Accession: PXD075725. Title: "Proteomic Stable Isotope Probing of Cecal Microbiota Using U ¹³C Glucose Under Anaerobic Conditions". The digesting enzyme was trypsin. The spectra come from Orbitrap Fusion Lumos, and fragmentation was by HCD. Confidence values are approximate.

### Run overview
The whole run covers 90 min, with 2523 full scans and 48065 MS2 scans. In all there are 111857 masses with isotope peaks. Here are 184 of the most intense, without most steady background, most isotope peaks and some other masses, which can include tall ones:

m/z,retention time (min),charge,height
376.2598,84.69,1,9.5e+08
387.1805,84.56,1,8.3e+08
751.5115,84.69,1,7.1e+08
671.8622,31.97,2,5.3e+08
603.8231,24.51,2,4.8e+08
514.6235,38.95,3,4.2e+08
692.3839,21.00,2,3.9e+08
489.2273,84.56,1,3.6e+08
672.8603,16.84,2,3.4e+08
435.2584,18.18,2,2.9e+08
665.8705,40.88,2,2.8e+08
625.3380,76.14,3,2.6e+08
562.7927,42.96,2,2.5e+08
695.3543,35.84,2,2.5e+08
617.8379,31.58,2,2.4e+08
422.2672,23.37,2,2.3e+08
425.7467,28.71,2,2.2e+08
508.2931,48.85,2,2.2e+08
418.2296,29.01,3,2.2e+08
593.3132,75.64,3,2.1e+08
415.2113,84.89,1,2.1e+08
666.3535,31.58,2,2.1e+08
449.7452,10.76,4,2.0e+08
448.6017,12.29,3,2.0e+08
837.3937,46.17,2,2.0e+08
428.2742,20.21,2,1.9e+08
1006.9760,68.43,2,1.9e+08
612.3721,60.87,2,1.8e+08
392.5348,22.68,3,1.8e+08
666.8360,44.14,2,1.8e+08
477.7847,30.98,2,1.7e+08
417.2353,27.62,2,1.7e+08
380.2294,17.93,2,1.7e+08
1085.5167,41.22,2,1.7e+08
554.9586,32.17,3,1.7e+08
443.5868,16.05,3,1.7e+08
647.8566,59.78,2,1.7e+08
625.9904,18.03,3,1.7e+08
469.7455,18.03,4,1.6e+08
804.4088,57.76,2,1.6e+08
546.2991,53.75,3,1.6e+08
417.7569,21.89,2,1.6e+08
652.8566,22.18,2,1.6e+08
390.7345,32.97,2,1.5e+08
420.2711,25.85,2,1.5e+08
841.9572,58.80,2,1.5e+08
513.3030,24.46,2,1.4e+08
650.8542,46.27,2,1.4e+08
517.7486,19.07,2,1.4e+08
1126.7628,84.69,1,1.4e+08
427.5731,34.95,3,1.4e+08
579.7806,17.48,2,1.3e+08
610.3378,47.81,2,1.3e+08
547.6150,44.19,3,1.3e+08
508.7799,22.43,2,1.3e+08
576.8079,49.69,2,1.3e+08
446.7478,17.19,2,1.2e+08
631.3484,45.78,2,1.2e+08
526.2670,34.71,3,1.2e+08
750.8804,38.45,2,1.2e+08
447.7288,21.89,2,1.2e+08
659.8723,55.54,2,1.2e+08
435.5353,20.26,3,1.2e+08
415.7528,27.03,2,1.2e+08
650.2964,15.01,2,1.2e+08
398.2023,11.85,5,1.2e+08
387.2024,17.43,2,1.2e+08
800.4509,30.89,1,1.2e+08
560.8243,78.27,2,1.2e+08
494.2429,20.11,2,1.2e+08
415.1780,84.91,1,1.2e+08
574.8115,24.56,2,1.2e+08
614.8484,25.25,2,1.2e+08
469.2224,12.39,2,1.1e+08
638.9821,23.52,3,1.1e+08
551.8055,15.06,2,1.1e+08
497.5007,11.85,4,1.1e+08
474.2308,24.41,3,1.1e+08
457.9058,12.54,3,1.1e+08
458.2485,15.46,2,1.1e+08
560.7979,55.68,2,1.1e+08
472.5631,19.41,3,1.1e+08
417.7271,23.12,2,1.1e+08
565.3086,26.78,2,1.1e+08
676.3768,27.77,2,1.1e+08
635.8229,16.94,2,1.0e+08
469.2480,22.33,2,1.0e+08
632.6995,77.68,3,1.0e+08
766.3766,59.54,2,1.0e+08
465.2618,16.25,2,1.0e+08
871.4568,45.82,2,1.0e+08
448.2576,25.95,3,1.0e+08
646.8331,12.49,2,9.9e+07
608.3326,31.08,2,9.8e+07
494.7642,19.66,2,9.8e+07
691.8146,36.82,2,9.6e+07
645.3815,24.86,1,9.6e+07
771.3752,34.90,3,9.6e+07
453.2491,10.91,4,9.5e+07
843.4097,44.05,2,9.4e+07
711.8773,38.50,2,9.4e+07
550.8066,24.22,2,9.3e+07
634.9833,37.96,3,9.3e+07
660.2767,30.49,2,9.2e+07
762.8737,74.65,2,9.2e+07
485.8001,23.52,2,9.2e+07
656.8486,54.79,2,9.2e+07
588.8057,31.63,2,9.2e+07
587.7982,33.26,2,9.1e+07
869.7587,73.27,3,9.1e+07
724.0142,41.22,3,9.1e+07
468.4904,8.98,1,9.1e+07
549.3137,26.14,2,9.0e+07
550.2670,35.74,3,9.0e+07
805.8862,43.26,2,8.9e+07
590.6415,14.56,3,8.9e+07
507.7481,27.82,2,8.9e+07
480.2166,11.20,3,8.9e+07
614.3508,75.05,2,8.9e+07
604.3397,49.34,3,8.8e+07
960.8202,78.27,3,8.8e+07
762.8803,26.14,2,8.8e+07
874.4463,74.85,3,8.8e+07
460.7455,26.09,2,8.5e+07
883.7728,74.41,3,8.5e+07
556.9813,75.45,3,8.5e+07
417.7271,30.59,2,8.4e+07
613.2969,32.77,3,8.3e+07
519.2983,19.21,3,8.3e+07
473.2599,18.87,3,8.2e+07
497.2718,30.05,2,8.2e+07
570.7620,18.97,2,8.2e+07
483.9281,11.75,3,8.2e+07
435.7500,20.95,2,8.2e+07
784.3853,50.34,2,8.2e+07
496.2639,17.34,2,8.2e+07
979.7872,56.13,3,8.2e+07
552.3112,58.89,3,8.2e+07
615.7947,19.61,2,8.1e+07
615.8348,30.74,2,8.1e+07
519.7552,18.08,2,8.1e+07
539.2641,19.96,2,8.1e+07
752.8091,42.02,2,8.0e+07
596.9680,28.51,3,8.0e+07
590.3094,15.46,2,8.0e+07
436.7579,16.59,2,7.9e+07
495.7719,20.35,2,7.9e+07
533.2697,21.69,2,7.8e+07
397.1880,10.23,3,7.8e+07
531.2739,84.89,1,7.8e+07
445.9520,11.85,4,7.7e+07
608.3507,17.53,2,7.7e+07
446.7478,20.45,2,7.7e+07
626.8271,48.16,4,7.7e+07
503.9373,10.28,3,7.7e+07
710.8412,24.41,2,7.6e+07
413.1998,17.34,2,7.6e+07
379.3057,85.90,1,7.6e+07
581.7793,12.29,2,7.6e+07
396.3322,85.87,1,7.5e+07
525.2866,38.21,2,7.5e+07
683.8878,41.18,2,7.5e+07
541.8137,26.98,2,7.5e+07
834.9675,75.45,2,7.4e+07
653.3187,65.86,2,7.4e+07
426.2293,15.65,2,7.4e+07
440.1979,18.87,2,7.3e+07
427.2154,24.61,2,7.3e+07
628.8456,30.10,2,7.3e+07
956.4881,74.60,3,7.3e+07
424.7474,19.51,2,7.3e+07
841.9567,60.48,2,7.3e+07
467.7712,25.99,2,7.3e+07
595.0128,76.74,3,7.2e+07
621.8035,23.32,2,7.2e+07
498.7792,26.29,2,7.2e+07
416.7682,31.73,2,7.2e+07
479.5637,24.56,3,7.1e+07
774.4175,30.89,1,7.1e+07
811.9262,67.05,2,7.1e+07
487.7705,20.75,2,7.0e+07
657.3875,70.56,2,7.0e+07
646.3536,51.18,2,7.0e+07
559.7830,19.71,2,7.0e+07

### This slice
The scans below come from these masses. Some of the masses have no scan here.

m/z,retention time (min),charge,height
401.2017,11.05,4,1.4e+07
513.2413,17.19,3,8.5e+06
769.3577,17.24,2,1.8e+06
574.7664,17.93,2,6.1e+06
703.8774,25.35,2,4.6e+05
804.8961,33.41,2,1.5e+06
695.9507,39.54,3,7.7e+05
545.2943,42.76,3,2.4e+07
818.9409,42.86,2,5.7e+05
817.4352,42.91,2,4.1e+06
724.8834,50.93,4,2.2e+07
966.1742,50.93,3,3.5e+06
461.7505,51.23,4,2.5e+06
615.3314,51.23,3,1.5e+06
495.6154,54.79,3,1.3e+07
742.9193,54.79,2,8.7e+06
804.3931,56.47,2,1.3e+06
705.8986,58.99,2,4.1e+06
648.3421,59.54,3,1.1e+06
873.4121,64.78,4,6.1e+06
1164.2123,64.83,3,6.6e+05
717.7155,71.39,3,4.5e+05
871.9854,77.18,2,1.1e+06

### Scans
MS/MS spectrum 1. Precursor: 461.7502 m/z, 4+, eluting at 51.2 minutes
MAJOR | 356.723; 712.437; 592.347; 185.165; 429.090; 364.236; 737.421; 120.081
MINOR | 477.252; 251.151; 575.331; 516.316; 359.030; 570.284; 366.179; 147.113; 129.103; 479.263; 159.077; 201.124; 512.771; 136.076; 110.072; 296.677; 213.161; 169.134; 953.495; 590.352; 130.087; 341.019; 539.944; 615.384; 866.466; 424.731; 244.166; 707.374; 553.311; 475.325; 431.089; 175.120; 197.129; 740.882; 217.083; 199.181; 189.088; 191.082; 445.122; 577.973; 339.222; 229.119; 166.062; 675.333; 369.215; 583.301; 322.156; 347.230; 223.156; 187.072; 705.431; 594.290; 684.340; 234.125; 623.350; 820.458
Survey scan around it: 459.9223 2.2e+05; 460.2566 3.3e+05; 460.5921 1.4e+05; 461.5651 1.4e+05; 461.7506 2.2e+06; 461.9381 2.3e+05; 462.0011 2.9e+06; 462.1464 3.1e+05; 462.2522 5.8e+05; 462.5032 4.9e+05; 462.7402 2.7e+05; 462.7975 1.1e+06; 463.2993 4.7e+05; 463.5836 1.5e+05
Fragment assignments: y1 = 147.113 | y3 = 347.230 | y4 = 475.325 | y5 = 590.352 | y6 = 737.421 | y6++ = 369.215 | y7 = 866.466 | y8 = 953.495 | y8++ = 477.252 | y9++ = 512.771 | y10++ = 570.284 | y12++ = 684.340 | y13++ = 740.882 | y14+++ = 539.944 | b3 = 364.236 | b5 = 592.347 | b5++ = 296.677 | b6 = 705.431 | b7 = 820.458 | y1-H2O = 129.103 | y1-NH3 = 130.087 | y7-H2O++ = 424.731 | y12-H2O++ = 675.333 | a2 = 199.181 | int(HID) = 366.179 | int(IHID) = 479.263 | imm(H) = 110.072 | imm(F) = 120.081
Leading candidate: IIHIDIDASEFDKTVK (prob. 99%)

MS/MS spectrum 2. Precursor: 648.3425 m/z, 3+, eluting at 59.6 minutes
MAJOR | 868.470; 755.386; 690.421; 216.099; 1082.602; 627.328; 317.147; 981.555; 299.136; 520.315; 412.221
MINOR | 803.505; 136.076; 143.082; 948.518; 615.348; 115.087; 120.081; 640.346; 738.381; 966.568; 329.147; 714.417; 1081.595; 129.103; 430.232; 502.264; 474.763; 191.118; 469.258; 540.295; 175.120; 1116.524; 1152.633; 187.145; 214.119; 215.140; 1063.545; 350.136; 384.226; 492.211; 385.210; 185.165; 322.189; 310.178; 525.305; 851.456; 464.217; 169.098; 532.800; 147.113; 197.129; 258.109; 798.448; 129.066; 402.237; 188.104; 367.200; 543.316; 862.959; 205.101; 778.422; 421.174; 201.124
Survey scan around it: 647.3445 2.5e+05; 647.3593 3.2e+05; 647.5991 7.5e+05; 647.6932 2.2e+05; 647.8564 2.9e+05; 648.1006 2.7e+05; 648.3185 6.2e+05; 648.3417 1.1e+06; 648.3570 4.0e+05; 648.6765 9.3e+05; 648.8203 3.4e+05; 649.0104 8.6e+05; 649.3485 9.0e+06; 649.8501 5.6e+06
Fragment assignments: nothing assigned
Leading candidate: unknown
Seems to contain ions of: AAADYLGLPLYK/2 at m/z 647.86, with b2 = 143.082 | y1 = 147.113 | b3 = 214.119 | y2 = 310.178 | b4 = 329.147 | b5 = 492.211 | y4 = 520.315 | y6 = 690.421 | y7 = 803.505 | y8 = 966.568 | y9 = 1081.595 | y10 = 1152.633

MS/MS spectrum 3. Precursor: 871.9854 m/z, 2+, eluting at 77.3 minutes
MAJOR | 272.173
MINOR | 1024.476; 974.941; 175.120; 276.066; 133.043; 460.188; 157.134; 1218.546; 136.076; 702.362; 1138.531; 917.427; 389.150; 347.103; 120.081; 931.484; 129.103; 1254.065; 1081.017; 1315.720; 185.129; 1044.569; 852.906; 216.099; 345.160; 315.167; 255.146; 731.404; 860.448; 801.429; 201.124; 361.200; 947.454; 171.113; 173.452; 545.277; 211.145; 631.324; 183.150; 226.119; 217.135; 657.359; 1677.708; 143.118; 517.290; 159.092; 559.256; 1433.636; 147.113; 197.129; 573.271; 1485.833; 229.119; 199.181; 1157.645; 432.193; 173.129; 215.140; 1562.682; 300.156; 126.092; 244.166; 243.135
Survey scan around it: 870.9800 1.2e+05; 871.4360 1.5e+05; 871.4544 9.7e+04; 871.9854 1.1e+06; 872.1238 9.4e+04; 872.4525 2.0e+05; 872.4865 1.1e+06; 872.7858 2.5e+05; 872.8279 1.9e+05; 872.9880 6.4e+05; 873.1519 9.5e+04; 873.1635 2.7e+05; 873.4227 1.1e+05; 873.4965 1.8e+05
Fragment assignments: y1 = 175.120 | y7 = 731.404 | y8 = 860.448 | y9 = 931.484 | y10 = 1044.569 | y11 = 1157.645 | y13 = 1315.720 | y15 = 1485.833 | b4 = 315.167 | y6-NH3 = 657.359
Leading candidate: SAVGIGTLLAEGLGDTIR (prob. 90%)

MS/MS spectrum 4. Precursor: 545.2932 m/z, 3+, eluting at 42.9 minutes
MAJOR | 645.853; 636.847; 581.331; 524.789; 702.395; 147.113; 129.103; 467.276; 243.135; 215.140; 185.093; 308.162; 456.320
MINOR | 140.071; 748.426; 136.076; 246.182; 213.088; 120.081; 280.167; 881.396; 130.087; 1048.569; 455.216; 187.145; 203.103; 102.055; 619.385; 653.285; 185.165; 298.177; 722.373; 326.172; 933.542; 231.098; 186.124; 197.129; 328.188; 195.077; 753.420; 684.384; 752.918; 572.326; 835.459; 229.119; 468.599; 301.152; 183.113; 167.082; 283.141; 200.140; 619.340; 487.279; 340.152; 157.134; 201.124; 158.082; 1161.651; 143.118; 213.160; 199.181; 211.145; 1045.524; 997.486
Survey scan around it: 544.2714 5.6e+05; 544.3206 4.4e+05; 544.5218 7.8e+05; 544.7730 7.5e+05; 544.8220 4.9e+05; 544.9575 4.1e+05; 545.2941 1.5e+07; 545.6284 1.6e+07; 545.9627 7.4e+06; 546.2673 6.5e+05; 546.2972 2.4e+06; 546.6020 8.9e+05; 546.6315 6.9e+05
Fragment assignments: y1 = 147.113 | y2 = 246.182 | y4 = 456.320 | y5 = 619.385 | y6 = 748.426 | y8 = 933.542 | y8++ = 467.276 | y9 = 1048.569 | y9++ = 524.789 | y10 = 1161.651 | y10++ = 581.331 | y11++ = 645.853 | y12++ = 702.395 | y12+++ = 468.599 | y13++ = 752.918 | b2 = 231.098 | y1-H2O = 129.103 | y1-NH3 = 130.087 | y10-H2O++ = 572.326 | y11-H2O++ = 636.847 | b2-H2O = 213.088 | b3-H2O = 326.172 | b4-H2O = 455.216 | b9-H2O = 997.486 | a1 = 102.055 | a2 = 203.103 | int(LV-CO) = 185.165 | int(GK) = 186.124 | int(TI-CO) = 187.145 | int(TI-H2O) = 197.129 | int(ID-CO) = 201.124 | int(PL) = 211.145 | int(LV) = 213.160 | int(TI) = 215.140 | int(ID) = 229.119 | int(IE) = 243.135 | int(DGK) = 301.152 | imm(Y) = 136.076 | y13++ iso1 = 753.420
Leading candidate: ETIEIDGKEYPLVK (prob. 99%)

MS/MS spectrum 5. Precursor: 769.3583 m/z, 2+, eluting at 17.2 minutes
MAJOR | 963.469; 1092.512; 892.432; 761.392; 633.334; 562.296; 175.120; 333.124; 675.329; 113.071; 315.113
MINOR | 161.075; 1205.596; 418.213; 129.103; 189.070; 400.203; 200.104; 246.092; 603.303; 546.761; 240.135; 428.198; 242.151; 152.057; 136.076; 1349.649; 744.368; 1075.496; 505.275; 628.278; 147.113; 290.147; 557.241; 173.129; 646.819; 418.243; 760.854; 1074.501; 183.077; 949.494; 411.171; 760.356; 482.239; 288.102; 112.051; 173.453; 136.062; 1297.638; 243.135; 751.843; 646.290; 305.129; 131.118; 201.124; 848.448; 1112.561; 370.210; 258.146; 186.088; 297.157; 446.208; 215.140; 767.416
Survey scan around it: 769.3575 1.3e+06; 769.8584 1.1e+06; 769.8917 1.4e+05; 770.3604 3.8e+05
Fragment assignments: y1 = 175.120 | y2 = 290.147 | y3 = 418.243 | y4 = 505.275 | y5 = 562.296 | y6 = 633.334 | y7 = 761.392 | y8 = 892.432 | y9 = 963.469 | y9++ = 482.239 | y10 = 1092.512 | y10++ = 546.761 | y11 = 1205.596 | y11++ = 603.303 | y12++ = 646.819 | y13 = 1349.649 | y13++ = 675.329 | b2 = 189.070 | b3 = 246.092 | b4 = 333.124 | b5 = 446.208 | b7 = 646.290 | y7-NH3 = 744.368 | y10-H2O = 1074.501 | y10-NH3 = 1075.496 | b4-H2O = 315.113 | b5-H2O = 428.198 | b6-H2O = 557.241 | b7-H2O = 628.278 | a2 = 161.075 | a4 = 305.129 | a5 = 418.213 | precursor-H2O++ = 760.356 | precursor-NH3++ = 760.854 | int(SI-CO) = 173.129 | int(QA) = 200.104 | int(SI) = 201.124 | int(IE-CO) = 215.140 | int(GSI-H2O) = 240.135 | int(IE) = 243.135 | int(GSI) = 258.146
Leading candidate: GMGSIEAMQAGSKDR (prob. 99%)
Likely co-fragmented peptide: LQGQYTSGASSIAQK/2 at m/z 769.89, with y1 = 147.113 | b2 = 242.151 | y9 = 848.448 | y10 = 949.494 | y11 = 1112.561 | y13 = 1297.638

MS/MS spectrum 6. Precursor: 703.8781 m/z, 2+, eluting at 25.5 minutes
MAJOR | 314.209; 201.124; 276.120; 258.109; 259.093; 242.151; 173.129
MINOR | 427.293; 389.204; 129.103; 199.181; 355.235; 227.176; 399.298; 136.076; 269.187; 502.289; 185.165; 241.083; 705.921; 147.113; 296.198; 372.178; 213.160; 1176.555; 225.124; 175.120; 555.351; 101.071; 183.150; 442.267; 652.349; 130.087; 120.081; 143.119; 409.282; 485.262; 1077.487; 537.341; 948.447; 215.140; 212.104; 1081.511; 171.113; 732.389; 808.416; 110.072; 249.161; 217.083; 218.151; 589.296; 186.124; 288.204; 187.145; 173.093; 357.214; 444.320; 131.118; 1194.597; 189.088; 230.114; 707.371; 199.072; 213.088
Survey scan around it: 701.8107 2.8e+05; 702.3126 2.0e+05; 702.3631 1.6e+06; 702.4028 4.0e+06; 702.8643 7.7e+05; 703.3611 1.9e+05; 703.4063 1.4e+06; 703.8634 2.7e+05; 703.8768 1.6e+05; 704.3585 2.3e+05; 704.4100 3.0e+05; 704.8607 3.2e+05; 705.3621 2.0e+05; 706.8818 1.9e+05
Fragment assignments: y1 = 175.120 | y7 = 707.371 | y8 = 808.416 | y11 = 1081.511 | y12 = 1194.597 | b2 = 213.160 | y12-NH3++ = 589.296 | a2 = 185.165
Leading candidate: LVLGSETASTVSSR (prob. 90%)

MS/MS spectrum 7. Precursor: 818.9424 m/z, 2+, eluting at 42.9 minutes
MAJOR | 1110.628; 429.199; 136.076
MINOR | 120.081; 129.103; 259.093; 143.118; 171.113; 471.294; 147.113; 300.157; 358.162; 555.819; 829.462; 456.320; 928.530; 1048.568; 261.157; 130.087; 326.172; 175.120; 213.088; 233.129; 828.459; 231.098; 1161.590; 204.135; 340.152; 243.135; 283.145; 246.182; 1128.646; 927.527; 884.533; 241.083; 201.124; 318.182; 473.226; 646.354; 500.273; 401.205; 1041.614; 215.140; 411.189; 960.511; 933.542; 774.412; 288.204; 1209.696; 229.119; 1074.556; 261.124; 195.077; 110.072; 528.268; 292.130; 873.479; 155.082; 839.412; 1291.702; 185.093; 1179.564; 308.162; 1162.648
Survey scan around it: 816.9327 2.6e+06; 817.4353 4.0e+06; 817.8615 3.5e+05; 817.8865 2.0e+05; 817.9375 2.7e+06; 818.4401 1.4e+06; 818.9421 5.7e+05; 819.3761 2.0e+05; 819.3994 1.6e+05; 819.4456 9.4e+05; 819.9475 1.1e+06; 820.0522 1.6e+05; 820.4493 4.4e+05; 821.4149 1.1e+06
Fragment assignments: y1 = 147.113 | y2 = 246.182 | y4 = 456.320 | y8 = 933.542 | y9 = 1048.568 | b2 = 231.098 | b4 = 473.226 | y1-H2O = 129.103 | y1-NH3 = 130.087 | b2-H2O = 213.088 | b3-H2O = 326.172 | imm(Y) = 136.076
Leading candidate: ETIEIDGKEYPLVK with an M+3 precursor (prob. 99%)

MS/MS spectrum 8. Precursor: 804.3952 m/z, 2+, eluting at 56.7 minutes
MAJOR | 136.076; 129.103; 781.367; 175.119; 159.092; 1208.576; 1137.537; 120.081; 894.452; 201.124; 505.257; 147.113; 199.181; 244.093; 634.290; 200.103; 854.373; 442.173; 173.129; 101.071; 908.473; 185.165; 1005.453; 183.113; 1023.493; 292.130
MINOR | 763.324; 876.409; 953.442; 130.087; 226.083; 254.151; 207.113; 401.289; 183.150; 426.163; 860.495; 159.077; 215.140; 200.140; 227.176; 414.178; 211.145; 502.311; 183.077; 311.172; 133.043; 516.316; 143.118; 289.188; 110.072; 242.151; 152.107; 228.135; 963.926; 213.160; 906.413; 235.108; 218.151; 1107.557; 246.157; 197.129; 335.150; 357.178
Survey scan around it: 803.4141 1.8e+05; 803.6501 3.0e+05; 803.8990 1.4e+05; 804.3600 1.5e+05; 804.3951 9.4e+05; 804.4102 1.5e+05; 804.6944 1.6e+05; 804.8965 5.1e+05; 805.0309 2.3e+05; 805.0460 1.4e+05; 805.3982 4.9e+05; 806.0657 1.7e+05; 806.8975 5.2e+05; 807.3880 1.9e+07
Fragment assignments: y1 = 175.119 | y2 = 335.150 | y4 = 505.257 | y6 = 781.367 | y7 = 894.452 | y8 = 1023.493 | y9 = 1137.537 | y10 = 1208.576 | b2 = 201.124 | b2-H2O = 183.113 | b3-H2O = 254.151 | a2 = 173.129 | int(NEI) = 357.178 | imm(Q) = 101.071 | imm(F) = 120.081 | imm(C(cam)) = 133.043
Leading candidate: LSAQANEIFEGLC(+57.02)R (prob. 99%)

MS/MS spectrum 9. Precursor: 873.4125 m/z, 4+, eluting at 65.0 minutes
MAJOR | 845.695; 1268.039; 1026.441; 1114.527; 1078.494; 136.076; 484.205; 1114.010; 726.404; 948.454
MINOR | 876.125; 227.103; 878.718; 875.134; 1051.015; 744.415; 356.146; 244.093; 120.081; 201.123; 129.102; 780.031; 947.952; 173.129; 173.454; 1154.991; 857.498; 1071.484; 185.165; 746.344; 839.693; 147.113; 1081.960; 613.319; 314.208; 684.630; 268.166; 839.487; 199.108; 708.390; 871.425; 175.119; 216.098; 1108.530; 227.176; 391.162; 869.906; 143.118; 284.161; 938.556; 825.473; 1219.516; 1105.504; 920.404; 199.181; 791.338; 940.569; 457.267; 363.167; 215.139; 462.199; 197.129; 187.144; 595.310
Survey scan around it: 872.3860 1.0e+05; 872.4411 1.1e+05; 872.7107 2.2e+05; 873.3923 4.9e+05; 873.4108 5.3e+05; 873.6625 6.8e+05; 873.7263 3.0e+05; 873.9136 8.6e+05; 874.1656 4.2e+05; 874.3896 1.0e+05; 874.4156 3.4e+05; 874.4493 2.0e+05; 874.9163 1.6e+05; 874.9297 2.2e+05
Fragment assignments: y1 = 147.113 | y15++ = 920.404 | y17++ = 1026.441 | y17+++ = 684.630 | y19++ = 1154.991 | y20++ = 1219.516 | y21++ = 1268.039 | y21+++ = 845.695 | y22+++ = 878.718 | b2 = 201.123 | b7 = 744.415 | b8 = 857.498 | y1-H2O = 129.102 | y18-NH3++ = 1081.960 | b3-H2O = 284.161 | b6-H2O = 613.319 | b7-H2O = 726.404 | b8-H2O = 839.487 | b9-H2O = 938.556 | a2 = 173.129 | int(TL-CO) = 187.144 | int(VP) = 197.129 | int(PE-CO) = 199.108 | int(IL-CO) = 199.181 | int(TL) = 215.139 | int(PE) = 227.103 | int(IL) = 227.176 | int(SIL) = 314.208 | int(PEE) = 356.146 | int(PEEQ) = 484.205 | imm(Y) = 136.076
Leading candidate: LSTLESILVPEEQPDLYGHGNDEDTQYYHK (prob. 90%)

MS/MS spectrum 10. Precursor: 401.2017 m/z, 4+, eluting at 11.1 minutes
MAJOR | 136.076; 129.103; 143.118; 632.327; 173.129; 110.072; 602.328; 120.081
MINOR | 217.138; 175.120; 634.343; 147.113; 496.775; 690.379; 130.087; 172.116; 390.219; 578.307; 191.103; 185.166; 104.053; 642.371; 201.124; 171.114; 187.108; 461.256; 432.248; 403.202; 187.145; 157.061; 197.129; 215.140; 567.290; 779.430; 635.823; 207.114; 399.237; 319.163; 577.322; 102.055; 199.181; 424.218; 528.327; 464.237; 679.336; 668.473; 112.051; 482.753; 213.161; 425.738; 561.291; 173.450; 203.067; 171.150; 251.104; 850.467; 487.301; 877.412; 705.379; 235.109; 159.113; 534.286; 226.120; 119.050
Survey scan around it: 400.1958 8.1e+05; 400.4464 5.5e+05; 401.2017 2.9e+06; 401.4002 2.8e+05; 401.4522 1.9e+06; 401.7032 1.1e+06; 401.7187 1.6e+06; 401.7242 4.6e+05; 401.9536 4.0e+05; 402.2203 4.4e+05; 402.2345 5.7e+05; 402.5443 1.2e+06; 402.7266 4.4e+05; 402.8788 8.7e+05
Fragment assignments: y1 = 175.120 | y6 = 850.467 | y6++ = 425.738 | y7++ = 461.256 | y8++ = 496.775 | imm(E) = 102.055 | imm(M) = 104.053 | imm(Y) = 136.076
Leading candidate: KM(+15.99)GYNAARELYNR (prob. 40%)

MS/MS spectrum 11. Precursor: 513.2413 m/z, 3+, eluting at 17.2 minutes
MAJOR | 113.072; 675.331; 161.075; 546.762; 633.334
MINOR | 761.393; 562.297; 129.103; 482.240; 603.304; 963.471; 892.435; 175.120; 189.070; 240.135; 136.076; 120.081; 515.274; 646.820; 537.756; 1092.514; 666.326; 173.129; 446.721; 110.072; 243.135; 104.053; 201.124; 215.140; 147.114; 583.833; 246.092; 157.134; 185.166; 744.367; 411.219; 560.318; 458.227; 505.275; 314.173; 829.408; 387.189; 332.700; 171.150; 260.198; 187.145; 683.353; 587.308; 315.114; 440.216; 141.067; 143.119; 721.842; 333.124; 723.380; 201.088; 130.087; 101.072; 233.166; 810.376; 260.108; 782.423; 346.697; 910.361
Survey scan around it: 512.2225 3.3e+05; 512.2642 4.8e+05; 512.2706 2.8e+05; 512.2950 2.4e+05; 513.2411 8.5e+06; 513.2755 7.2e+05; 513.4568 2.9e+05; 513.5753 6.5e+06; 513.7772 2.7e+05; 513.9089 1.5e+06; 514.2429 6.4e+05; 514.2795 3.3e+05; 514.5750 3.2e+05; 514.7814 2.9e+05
Same neutral mass as scan 5, at another charge and at about the same time. Shared peaks include that scan's y8, y9, y9++, y10, y10++, y11++, y12++ and y13++.
Fragment assignments: y1 = 175.120 | y4 = 505.275 | y5 = 562.297 | y6 = 633.334 | y7 = 761.393 | y8 = 892.435 | y8++ = 446.721 | y9 = 963.471 | y9++ = 482.240 | y10 = 1092.514 | y10++ = 546.762 | y11++ = 603.304 | y12++ = 646.820 | y13++ = 675.331 | b2 = 189.070 | b3 = 246.092 | b4 = 333.124 | y7-NH3 = 744.367 | y10-H2O++ = 537.756 | y13-H2O++ = 666.326 | b4-H2O = 315.114 | a2 = 161.075 | int(SI-CO) = 173.129 | int(EA) = 201.088 | int(SI) = 201.124 | int(IE-CO) = 215.140 | int(IE) = 243.135 | int(MQ) = 260.108 | int(IEA) = 314.173 | int(GSIE) = 387.189 | imm(Q) = 101.072 | imm(M) = 104.053
Leading candidate: GMGSIEAMQAGSKDR (prob. 99%)

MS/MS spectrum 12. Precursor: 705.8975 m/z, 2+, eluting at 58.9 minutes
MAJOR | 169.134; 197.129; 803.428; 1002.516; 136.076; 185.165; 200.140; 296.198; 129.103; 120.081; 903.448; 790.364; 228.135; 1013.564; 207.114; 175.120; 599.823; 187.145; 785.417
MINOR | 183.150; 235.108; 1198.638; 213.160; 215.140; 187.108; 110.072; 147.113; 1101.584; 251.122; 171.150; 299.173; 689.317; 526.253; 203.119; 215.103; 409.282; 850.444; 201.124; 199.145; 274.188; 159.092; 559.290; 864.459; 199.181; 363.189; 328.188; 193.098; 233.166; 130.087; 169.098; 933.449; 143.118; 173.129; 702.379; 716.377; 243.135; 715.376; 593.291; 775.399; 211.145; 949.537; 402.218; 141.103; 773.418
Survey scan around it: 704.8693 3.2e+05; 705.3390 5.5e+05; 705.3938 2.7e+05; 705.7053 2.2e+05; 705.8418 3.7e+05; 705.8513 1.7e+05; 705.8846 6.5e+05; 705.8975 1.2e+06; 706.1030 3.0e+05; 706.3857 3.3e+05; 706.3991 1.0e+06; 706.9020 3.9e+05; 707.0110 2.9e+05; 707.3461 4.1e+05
Fragment assignments: y1 = 147.113 | y3 = 363.189 | y4 = 526.253 | y5 = 689.317 | y6 = 790.364 | y7 = 903.448 | y8 = 1002.516 | y9 = 1101.584 | y10 = 1198.638 | y10++ = 599.823 | b2 = 213.160 | b4 = 409.282 | y1-H2O = 129.103 | y1-NH3 = 130.087 | a2 = 185.165 | int(PVV) = 296.198 | imm(Y) = 136.076
Leading candidate: VLPVVITYYTDK (prob. 99%)

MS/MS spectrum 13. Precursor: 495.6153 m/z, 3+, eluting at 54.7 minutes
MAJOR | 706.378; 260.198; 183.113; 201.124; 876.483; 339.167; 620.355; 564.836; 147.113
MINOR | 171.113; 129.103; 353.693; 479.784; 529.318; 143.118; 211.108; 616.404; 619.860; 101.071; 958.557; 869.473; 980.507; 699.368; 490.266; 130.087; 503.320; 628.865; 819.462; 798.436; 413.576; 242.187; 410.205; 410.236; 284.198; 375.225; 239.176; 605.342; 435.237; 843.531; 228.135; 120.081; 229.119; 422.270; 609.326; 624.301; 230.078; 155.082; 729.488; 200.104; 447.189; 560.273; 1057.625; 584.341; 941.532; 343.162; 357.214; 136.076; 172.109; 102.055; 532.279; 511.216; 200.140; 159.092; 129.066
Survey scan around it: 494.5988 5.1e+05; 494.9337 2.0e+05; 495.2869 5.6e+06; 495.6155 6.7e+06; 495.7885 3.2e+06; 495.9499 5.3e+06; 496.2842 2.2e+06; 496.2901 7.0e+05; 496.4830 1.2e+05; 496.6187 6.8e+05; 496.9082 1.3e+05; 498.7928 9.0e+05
Fragment assignments: y1 = 147.113 | y2 = 260.198 | y3 = 375.225 | y4 = 503.320 | y5 = 616.404 | y6 = 729.488 | y7 = 843.531 | y7++ = 422.270 | y8 = 958.557 | y8++ = 479.784 | y9 = 1057.625 | y9++ = 529.318 | y10++ = 564.836 | y11++ = 628.865 | b2 = 229.119 | y1-H2O = 129.103 | y1-NH3 = 130.087 | y2-H2O = 242.187 | y3-H2O = 357.214 | y8-NH3 = 941.532 | y11-H2O++ = 619.860 | y11-NH3++ = 620.355 | b2-H2O = 211.108 | b3-H2O = 339.167 | b4-H2O = 410.205 | b6-H2O = 624.301 | a1 = 102.055 | a2 = 201.124 | int(AV-CO) = 143.118 | int(AV) = 171.113 | int(QA-CO) = 172.109 | int(QA) = 200.104 | int(VQ-CO) = 200.140 | int(VQ) = 228.135 | int(DN) = 230.078 | int(DNI) = 343.162 | imm(Q) = 101.071
Leading candidate: EVQAVDNILKDIK (prob. 99%)

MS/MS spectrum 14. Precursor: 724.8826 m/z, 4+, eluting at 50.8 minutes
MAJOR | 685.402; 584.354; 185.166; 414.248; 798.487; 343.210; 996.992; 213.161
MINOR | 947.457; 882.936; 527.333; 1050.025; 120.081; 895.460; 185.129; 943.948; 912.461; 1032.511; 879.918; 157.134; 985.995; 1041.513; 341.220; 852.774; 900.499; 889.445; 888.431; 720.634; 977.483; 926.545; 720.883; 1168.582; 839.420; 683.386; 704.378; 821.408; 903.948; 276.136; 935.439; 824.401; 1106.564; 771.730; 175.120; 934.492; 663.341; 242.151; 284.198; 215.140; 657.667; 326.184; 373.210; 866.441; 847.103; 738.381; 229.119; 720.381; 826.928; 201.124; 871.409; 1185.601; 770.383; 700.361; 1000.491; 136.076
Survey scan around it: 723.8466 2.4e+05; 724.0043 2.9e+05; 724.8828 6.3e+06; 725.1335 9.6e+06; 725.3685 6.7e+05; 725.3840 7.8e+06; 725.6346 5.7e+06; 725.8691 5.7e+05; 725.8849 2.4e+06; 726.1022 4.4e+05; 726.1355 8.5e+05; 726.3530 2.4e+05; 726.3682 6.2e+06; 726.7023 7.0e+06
Fragment assignments: y1 = 175.120 | y3 = 343.210 | y4 = 414.248 | y5 = 527.333 | y6 = 584.354 | y7 = 685.402 | y8 = 798.487 | y9 = 926.545 | y24+++ = 852.774 | y25+++ = 895.460 | b2 = 213.161 | b3 = 341.220 | b6 = 683.386 | b11 = 1168.582 | b14++ = 770.383 | b15++ = 826.928 | b17++ = 912.461 | b18++ = 985.995 | b18+++ = 657.667 | b19++ = 1050.025 | b20++ = 1106.564 | b21+++ = 771.730 | b22++ = 1185.601 | y3-NH3 = 326.184 | b17-NH3++ = 903.948 | b18-NH3++ = 977.483 | b19-NH3++ = 1041.513 | a2 = 185.166 | precursor-H2O++++ = 720.381 | precursor-NH3++++ = 720.634 | int(IA-CO) = 157.134 | int(IA) = 185.129 | int(LT) = 215.140 | int(LQ) = 242.151 | int(FQ) = 276.136 | imm(F) = 120.081 | precursor-NH3++++ iso1 = 720.883
Leading candidate: VLQGERPMAADNKELGNFQLTGIAPAR (prob. 99%)

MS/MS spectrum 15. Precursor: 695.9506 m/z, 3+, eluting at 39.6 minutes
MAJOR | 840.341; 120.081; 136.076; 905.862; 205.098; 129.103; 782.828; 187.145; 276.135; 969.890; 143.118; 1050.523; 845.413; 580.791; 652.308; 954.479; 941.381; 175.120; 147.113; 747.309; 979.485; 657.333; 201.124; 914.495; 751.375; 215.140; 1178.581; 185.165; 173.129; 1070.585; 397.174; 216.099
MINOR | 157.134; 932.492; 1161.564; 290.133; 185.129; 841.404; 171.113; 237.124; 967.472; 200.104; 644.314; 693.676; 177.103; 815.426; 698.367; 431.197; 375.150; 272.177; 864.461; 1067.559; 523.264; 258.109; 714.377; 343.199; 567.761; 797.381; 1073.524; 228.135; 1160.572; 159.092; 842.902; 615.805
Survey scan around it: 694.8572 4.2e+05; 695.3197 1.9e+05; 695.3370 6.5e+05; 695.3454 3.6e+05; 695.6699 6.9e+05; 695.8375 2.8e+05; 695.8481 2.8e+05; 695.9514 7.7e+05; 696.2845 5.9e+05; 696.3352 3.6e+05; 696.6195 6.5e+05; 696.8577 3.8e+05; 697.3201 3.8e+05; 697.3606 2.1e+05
Fragment assignments: y1 = 175.120 | y9++ = 567.761 | y12++ = 747.309 | y13++ = 782.828 | y14++ = 840.341 | y15++ = 905.862 | y16++ = 941.381 | y17++ = 969.890 | b2 = 205.098 | b3 = 276.135 | a2 = 177.103 | imm(F) = 120.081 | imm(W) = 159.092
Leading candidate: FGAMDAEDDEGWAC(+57.02)EARR (prob. 90%)

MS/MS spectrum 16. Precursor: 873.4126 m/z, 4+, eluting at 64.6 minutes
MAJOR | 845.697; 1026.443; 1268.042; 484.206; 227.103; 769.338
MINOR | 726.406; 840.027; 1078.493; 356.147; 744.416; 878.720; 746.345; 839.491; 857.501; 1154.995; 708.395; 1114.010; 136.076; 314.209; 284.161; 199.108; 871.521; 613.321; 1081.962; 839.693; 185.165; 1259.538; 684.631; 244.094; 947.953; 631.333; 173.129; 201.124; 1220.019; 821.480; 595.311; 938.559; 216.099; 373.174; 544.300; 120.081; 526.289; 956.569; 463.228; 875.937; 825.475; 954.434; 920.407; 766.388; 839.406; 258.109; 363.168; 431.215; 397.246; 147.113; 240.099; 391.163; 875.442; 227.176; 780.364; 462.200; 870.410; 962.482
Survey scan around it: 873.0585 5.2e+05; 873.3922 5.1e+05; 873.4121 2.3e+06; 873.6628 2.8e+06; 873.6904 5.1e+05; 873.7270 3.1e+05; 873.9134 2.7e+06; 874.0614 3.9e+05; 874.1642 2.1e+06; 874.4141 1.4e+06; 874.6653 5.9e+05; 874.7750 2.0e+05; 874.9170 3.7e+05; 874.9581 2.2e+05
Same precursor as scan 9 and at about the same time. The peaks in common include that scan's y1, y15++, y17++, y17+++, y19++, y21++, y21+++ and y22+++.
Fragment assignments: y1 = 147.113 | y6 = 839.406 | y7 = 954.434 | y15++ = 920.407 | y17++ = 1026.443 | y17+++ = 684.631 | y19++ = 1154.995 | y21++ = 1268.042 | y21+++ = 845.697 | y22+++ = 878.720 | b2 = 201.124 | b5 = 544.300 | b6 = 631.333 | b7 = 744.416 | b8 = 857.501 | b9 = 956.569 | y18-NH3++ = 1081.962 | y21-NH3++ = 1259.538 | b3-H2O = 284.161 | b4-H2O = 397.246 | b5-H2O = 526.289 | b6-H2O = 613.321 | b7-H2O = 726.406 | b8-H2O = 839.491 | b9-H2O = 938.559 | a2 = 173.129 | int(PE-CO) = 199.108 | int(PE) = 227.103 | int(IL) = 227.176 | int(EQ-H2O) = 240.099 | int(EQ) = 258.109 | int(SIL) = 314.209 | int(PEE) = 356.147 | int(STLE) = 431.215 | int(PEEQ) = 484.206 | imm(Y) = 136.076
Leading candidate: LSTLESILVPEEQPDLYGHGNDEDTQYYHK (prob. 90%)

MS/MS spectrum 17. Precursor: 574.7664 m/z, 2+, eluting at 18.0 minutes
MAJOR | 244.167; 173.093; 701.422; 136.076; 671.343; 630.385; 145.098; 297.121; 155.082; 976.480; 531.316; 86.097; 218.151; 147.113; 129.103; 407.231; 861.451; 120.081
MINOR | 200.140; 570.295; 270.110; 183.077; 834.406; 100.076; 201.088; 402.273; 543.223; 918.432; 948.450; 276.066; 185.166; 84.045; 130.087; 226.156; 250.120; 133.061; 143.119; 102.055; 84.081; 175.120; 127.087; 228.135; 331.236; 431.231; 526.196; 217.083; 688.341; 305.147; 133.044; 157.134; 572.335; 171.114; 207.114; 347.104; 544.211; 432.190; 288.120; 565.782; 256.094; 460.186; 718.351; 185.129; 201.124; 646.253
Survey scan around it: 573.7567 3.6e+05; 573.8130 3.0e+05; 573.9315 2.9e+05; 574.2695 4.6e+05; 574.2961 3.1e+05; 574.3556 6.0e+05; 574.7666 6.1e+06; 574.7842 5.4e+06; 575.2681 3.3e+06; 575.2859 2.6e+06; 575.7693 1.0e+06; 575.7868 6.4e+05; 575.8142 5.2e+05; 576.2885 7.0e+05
Fragment assignments: y1 = 147.113 | y2 = 244.167 | y3 = 407.231 | y4 = 570.295 | y5 = 671.343 | y6 = 834.406 | y7 = 948.450 | b2 = 201.088 | y1-H2O = 129.103 | y1-NH3 = 130.087 | y2-H2O = 226.156 | b2-H2O = 183.077 | b3-H2O = 297.121 | b4-H2O = 460.186 | a1 = 102.055 | a2 = 173.093 | imm(E-H2O) = 84.045 | imm(K-NH3) = 84.081 | imm(Y) = 136.076
Leading candidate: EANYTYYPK (prob. 99%)

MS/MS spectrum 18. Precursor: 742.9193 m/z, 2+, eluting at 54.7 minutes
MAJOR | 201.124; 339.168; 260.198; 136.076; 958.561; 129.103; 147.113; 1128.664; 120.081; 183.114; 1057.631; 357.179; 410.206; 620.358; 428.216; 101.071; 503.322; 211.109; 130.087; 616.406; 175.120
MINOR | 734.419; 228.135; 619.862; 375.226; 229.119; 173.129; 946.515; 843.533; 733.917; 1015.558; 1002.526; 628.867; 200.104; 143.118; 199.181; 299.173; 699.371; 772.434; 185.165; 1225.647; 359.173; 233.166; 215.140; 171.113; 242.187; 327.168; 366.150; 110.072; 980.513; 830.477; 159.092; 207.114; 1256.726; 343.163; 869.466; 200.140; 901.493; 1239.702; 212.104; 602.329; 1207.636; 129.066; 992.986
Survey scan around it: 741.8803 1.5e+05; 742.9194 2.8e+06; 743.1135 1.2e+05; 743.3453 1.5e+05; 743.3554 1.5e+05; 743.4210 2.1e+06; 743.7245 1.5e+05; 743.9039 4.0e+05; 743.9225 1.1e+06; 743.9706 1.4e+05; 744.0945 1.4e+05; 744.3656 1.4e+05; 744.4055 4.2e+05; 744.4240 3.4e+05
The same neutral mass as scan 13, at another charge and at about the same time. Recurring here: that scan's y2, y3, y4, y5, y7, y8, y9 and y11++.
Fragment assignments: y1 = 147.113 | y2 = 260.198 | y3 = 375.226 | y4 = 503.322 | y5 = 616.406 | y7 = 843.533 | y8 = 958.561 | y9 = 1057.631 | y10 = 1128.664 | y11 = 1256.726 | y11++ = 628.867 | b2 = 229.119 | b3 = 357.179 | b4 = 428.216 | b11 = 1225.647 | y1-H2O = 129.103 | y1-NH3 = 130.087 | y2-H2O = 242.187 | y11-NH3 = 1239.702 | y11-H2O++ = 619.862 | y11-NH3++ = 620.358 | b2-H2O = 211.109 | b3-H2O = 339.168 | b4-H2O = 410.206 | b11-H2O = 1207.636 | a2 = 201.124 | precursor-H2O++ = 733.917 | int(AV-CO) = 143.118 | int(AV) = 171.113 | int(QA) = 200.104 | int(VQ-CO) = 200.140 | int(VQ) = 228.135 | int(VQA) = 299.173 | int(DNI) = 343.163 | imm(Q) = 101.071 | precursor-H2O++ iso1 = 734.419
Leading candidate: EVQAVDNILKDIK (prob. 99%)

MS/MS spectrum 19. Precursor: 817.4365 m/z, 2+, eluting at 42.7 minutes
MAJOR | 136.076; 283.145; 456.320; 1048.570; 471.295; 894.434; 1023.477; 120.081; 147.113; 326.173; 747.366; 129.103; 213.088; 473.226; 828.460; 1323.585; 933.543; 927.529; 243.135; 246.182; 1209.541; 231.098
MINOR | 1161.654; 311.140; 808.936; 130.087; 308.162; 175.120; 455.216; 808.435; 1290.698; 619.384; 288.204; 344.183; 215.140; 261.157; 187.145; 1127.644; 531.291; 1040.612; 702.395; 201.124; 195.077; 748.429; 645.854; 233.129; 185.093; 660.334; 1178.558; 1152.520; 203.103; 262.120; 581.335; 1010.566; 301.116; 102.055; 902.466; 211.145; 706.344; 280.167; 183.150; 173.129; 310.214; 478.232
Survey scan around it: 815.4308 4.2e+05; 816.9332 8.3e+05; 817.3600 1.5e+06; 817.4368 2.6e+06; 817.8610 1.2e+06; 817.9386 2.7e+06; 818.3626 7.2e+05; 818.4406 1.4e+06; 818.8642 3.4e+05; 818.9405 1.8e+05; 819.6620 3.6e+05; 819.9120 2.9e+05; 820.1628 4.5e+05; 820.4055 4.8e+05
The same neutral mass as scan 4, at another charge and at about the same time. The peaks in common include scan 4's y5, y6, y8, y9, y10, y10++, y11++ and y12++.
Fragment assignments: y1 = 147.113 | y2 = 246.182 | y4 = 456.320 | y5 = 619.384 | y6 = 748.429 | y8 = 933.543 | y9 = 1048.570 | y10 = 1161.654 | y10++ = 581.335 | y11 = 1290.698 | y11++ = 645.854 | y12++ = 702.395 | b2 = 231.098 | b3 = 344.183 | b4 = 473.226 | b10 = 1178.558 | y1-H2O = 129.103 | y1-NH3 = 130.087 | b2-H2O = 213.088 | b3-H2O = 326.173 | b4-H2O = 455.216 | a1 = 102.055 | a2 = 203.103 | precursor-H2O++ = 808.435 | int(PL-CO) = 183.150 | int(TI-CO) = 187.145 | int(PL) = 211.145 | int(TI) = 215.140 | int(IE) = 243.135 | int(PLV) = 310.214 | int(GKEY) = 478.232 | imm(Y) = 136.076 | precursor-H2O++ iso1 = 808.936
Leading candidate: ETIEIDGKEYPLVK (prob. 99%)
Likely co-fragmented peptide: YFNGEEFSENEIR/2 at m/z 817.36, with y1 = 175.120 | y2 = 288.204 | b2 = 311.140 | y4 = 531.291 | y5 = 660.334 | y6 = 747.366 | y7 = 894.434 | y8 = 1023.477 | y9 = 1152.520 | y10 = 1209.541 | y11 = 1323.585

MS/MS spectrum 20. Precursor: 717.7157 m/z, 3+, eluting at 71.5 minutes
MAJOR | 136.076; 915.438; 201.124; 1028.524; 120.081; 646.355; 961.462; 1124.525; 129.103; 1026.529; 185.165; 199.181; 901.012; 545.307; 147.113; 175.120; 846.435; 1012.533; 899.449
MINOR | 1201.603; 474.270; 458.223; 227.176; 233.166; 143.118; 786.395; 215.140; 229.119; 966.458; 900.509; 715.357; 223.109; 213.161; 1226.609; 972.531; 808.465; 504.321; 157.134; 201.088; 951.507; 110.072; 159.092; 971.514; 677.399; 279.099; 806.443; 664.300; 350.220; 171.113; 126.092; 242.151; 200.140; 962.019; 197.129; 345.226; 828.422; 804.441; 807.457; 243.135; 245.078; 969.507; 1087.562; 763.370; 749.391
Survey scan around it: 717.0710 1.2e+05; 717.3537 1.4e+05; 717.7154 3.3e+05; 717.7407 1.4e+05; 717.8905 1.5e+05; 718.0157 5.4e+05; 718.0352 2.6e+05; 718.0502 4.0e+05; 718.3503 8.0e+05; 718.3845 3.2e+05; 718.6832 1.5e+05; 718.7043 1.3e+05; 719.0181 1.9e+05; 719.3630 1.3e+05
Fragment assignments: nothing assigned
Leading candidate: no reliable match

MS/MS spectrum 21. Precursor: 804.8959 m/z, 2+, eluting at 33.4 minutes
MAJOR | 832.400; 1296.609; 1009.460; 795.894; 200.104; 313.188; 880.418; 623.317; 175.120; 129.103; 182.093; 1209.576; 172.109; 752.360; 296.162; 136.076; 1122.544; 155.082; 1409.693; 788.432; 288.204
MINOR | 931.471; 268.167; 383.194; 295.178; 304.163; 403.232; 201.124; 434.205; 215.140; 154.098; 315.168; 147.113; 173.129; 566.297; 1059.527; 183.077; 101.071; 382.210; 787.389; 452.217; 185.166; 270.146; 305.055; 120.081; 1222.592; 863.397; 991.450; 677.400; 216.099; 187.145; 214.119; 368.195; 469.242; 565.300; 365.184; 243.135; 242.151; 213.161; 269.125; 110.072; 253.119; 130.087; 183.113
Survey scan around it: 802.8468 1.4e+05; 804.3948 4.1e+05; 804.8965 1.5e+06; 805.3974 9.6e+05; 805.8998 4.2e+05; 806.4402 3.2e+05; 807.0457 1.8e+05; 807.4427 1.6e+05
Fragment assignments: y1 = 175.120 | y2 = 304.163 | y3 = 403.232 | y4 = 566.297 | y5 = 623.317 | y6 = 752.360 | y7 = 880.418 | y8 = 1009.460 | y9 = 1122.544 | y10 = 1209.576 | y11 = 1296.609 | y12 = 1409.693 | b2 = 200.104 | b3 = 313.188 | y7-NH3 = 863.397 | y8-H2O = 991.450 | b2-H2O = 182.093 | b2-NH3 = 183.077 | b3-H2O = 295.178 | b3-NH3 = 296.162 | b4-H2O = 382.210 | b4-NH3 = 383.194 | b5-H2O = 469.242 | a1 = 101.071 | a2 = 172.109 | precursor-H2O++ = 795.894 | int(IS-CO) = 173.129 | int(IS-H2O) = 183.113 | int(IS) = 201.124 | int(LE-CO) = 215.140 | int(LE) = 243.135 | imm(Y) = 136.076
Leading candidate: QAISSLEQEGYVER (prob. 99%)

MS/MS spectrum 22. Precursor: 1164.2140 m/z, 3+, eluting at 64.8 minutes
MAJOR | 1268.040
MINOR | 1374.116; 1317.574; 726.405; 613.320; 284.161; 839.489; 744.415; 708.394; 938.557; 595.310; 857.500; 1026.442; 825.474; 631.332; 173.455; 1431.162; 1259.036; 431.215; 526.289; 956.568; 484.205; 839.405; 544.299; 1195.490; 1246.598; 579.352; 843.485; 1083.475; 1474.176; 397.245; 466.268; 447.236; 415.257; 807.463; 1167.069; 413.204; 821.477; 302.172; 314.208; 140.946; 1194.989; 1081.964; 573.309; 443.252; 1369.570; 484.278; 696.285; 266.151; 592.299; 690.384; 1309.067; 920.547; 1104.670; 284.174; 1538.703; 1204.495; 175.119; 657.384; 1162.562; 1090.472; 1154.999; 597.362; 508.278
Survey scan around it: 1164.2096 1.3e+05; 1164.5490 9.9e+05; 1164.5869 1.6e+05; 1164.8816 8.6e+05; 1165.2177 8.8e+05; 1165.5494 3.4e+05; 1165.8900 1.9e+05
The same neutral mass as scan 9, at another charge and at about the same time. Recurring here: that scan's b7, b8, y17++, y19++ and y21++.
Fragment assignments: y2 = 284.174 | y3 = 447.236 | y6 = 839.405 | y8 = 1083.475 | y11 = 1369.570 | y17++ = 1026.442 | y18++ = 1090.472 | y19++ = 1154.999 | y21++ = 1268.040 | y22++ = 1317.574 | y23++ = 1374.116 | y25++ = 1474.176 | y26++ = 1538.703 | b3 = 302.172 | b4 = 415.257 | b5 = 544.299 | b6 = 631.332 | b7 = 744.415 | b8 = 857.500 | b9 = 956.568 | y18-NH3++ = 1081.964 | y21-H2O++ = 1259.036 | y22-NH3++ = 1309.067 | b3-H2O = 284.161 | b4-H2O = 397.245 | b5-H2O = 526.289 | b6-H2O = 613.320 | b7-H2O = 726.405 | b8-H2O = 839.489 | b9-H2O = 938.557 | int(SIL) = 314.208 | int(STLE) = 431.215 | int(LESI) = 443.252 | int(PEEQ) = 484.205 | int(PEEQPD) = 696.285
Leading candidate: LSTLESILVPEEQPDLYGHGNDEDTQYYHK (prob. 99%)

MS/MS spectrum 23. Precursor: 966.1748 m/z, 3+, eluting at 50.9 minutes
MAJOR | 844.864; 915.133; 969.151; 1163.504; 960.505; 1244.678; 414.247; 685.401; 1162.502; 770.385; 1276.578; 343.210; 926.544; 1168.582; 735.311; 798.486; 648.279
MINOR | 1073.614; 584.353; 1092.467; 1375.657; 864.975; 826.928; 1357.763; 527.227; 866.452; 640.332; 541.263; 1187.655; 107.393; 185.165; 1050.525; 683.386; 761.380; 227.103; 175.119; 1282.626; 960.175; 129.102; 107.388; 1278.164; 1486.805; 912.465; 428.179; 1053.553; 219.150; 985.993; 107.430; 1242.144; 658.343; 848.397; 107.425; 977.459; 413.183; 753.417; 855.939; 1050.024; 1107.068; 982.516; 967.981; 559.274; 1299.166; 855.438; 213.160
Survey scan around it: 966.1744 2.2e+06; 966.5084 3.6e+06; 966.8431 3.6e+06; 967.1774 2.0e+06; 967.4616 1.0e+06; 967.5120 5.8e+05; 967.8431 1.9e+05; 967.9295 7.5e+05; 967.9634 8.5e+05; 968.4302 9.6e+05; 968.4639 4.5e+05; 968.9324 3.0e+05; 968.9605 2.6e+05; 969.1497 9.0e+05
The same neutral mass as scan 14, at another charge and at about the same time. Recurring here: that scan's b19++, y1, y3, y4, y6, y7, y8 and y9.
Fragment assignments: y1 = 175.119 | y3 = 343.210 | y4 = 414.247 | y6 = 584.353 | y7 = 685.401 | y8 = 798.486 | y9 = 926.544 | y10 = 1073.614 | y11 = 1187.655 | y12 = 1244.678 | y13 = 1357.763 | y14 = 1486.805 | y16++ = 864.975 | b2 = 213.160 | b6 = 683.386 | b9 = 982.516 | b10 = 1053.553 | b11 = 1168.582 | b12 = 1282.626 | b14++ = 770.385 | b15++ = 826.928 | b16++ = 855.438 | b17++ = 912.465 | b18++ = 985.993 | b19++ = 1050.024 | b23++ = 1242.144 | y20-NH3++ = 1050.525 | b14-H2O++ = 761.380 | a2 = 185.165 | precursor-H2O+++ = 960.175 | precursor-NH3+++ = 960.505 | b16++ iso1 = 855.939
Leading candidate: VLQGERPMAADNKELGNFQLTGIAPAR (prob. 99%)

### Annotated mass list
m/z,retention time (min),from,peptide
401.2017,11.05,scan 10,KM(+15.99)GYNAARELYNR (only a guess)
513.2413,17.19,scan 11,GMGSIEAMQAGSKDR
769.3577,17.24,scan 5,GMGSIEAMQAGSKDR
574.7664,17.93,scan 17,EANYTYYPK
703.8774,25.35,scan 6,LVLGSETASTVSSR
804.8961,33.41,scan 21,QAISSLEQEGYVER
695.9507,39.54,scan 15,FGAMDAEDDEGWAC(+57.02)EARR
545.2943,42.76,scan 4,ETIEIDGKEYPLVK
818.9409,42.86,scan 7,ETIEIDGKEYPLVK with an M+3 precursor
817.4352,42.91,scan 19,ETIEIDGKEYPLVK
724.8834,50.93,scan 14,VLQGERPMAADNKELGNFQLTGIAPAR
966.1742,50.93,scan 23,VLQGERPMAADNKELGNFQLTGIAPAR
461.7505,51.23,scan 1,IIHIDIDASEFDKTVK
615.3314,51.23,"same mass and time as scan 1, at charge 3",IIHIDIDASEFDKTVK
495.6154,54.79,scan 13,EVQAVDNILKDIK
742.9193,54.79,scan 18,EVQAVDNILKDIK
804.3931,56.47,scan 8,LSAQANEIFEGLC(+57.02)R
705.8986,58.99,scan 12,VLPVVITYYTDK
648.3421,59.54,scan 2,unassigned
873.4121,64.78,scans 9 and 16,LSTLESILVPEEQPDLYGHGNDEDTQYYHK
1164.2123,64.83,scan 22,LSTLESILVPEEQPDLYGHGNDEDTQYYHK
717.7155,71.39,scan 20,unassigned
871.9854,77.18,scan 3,SAVGIGTLLAEGLGDTIR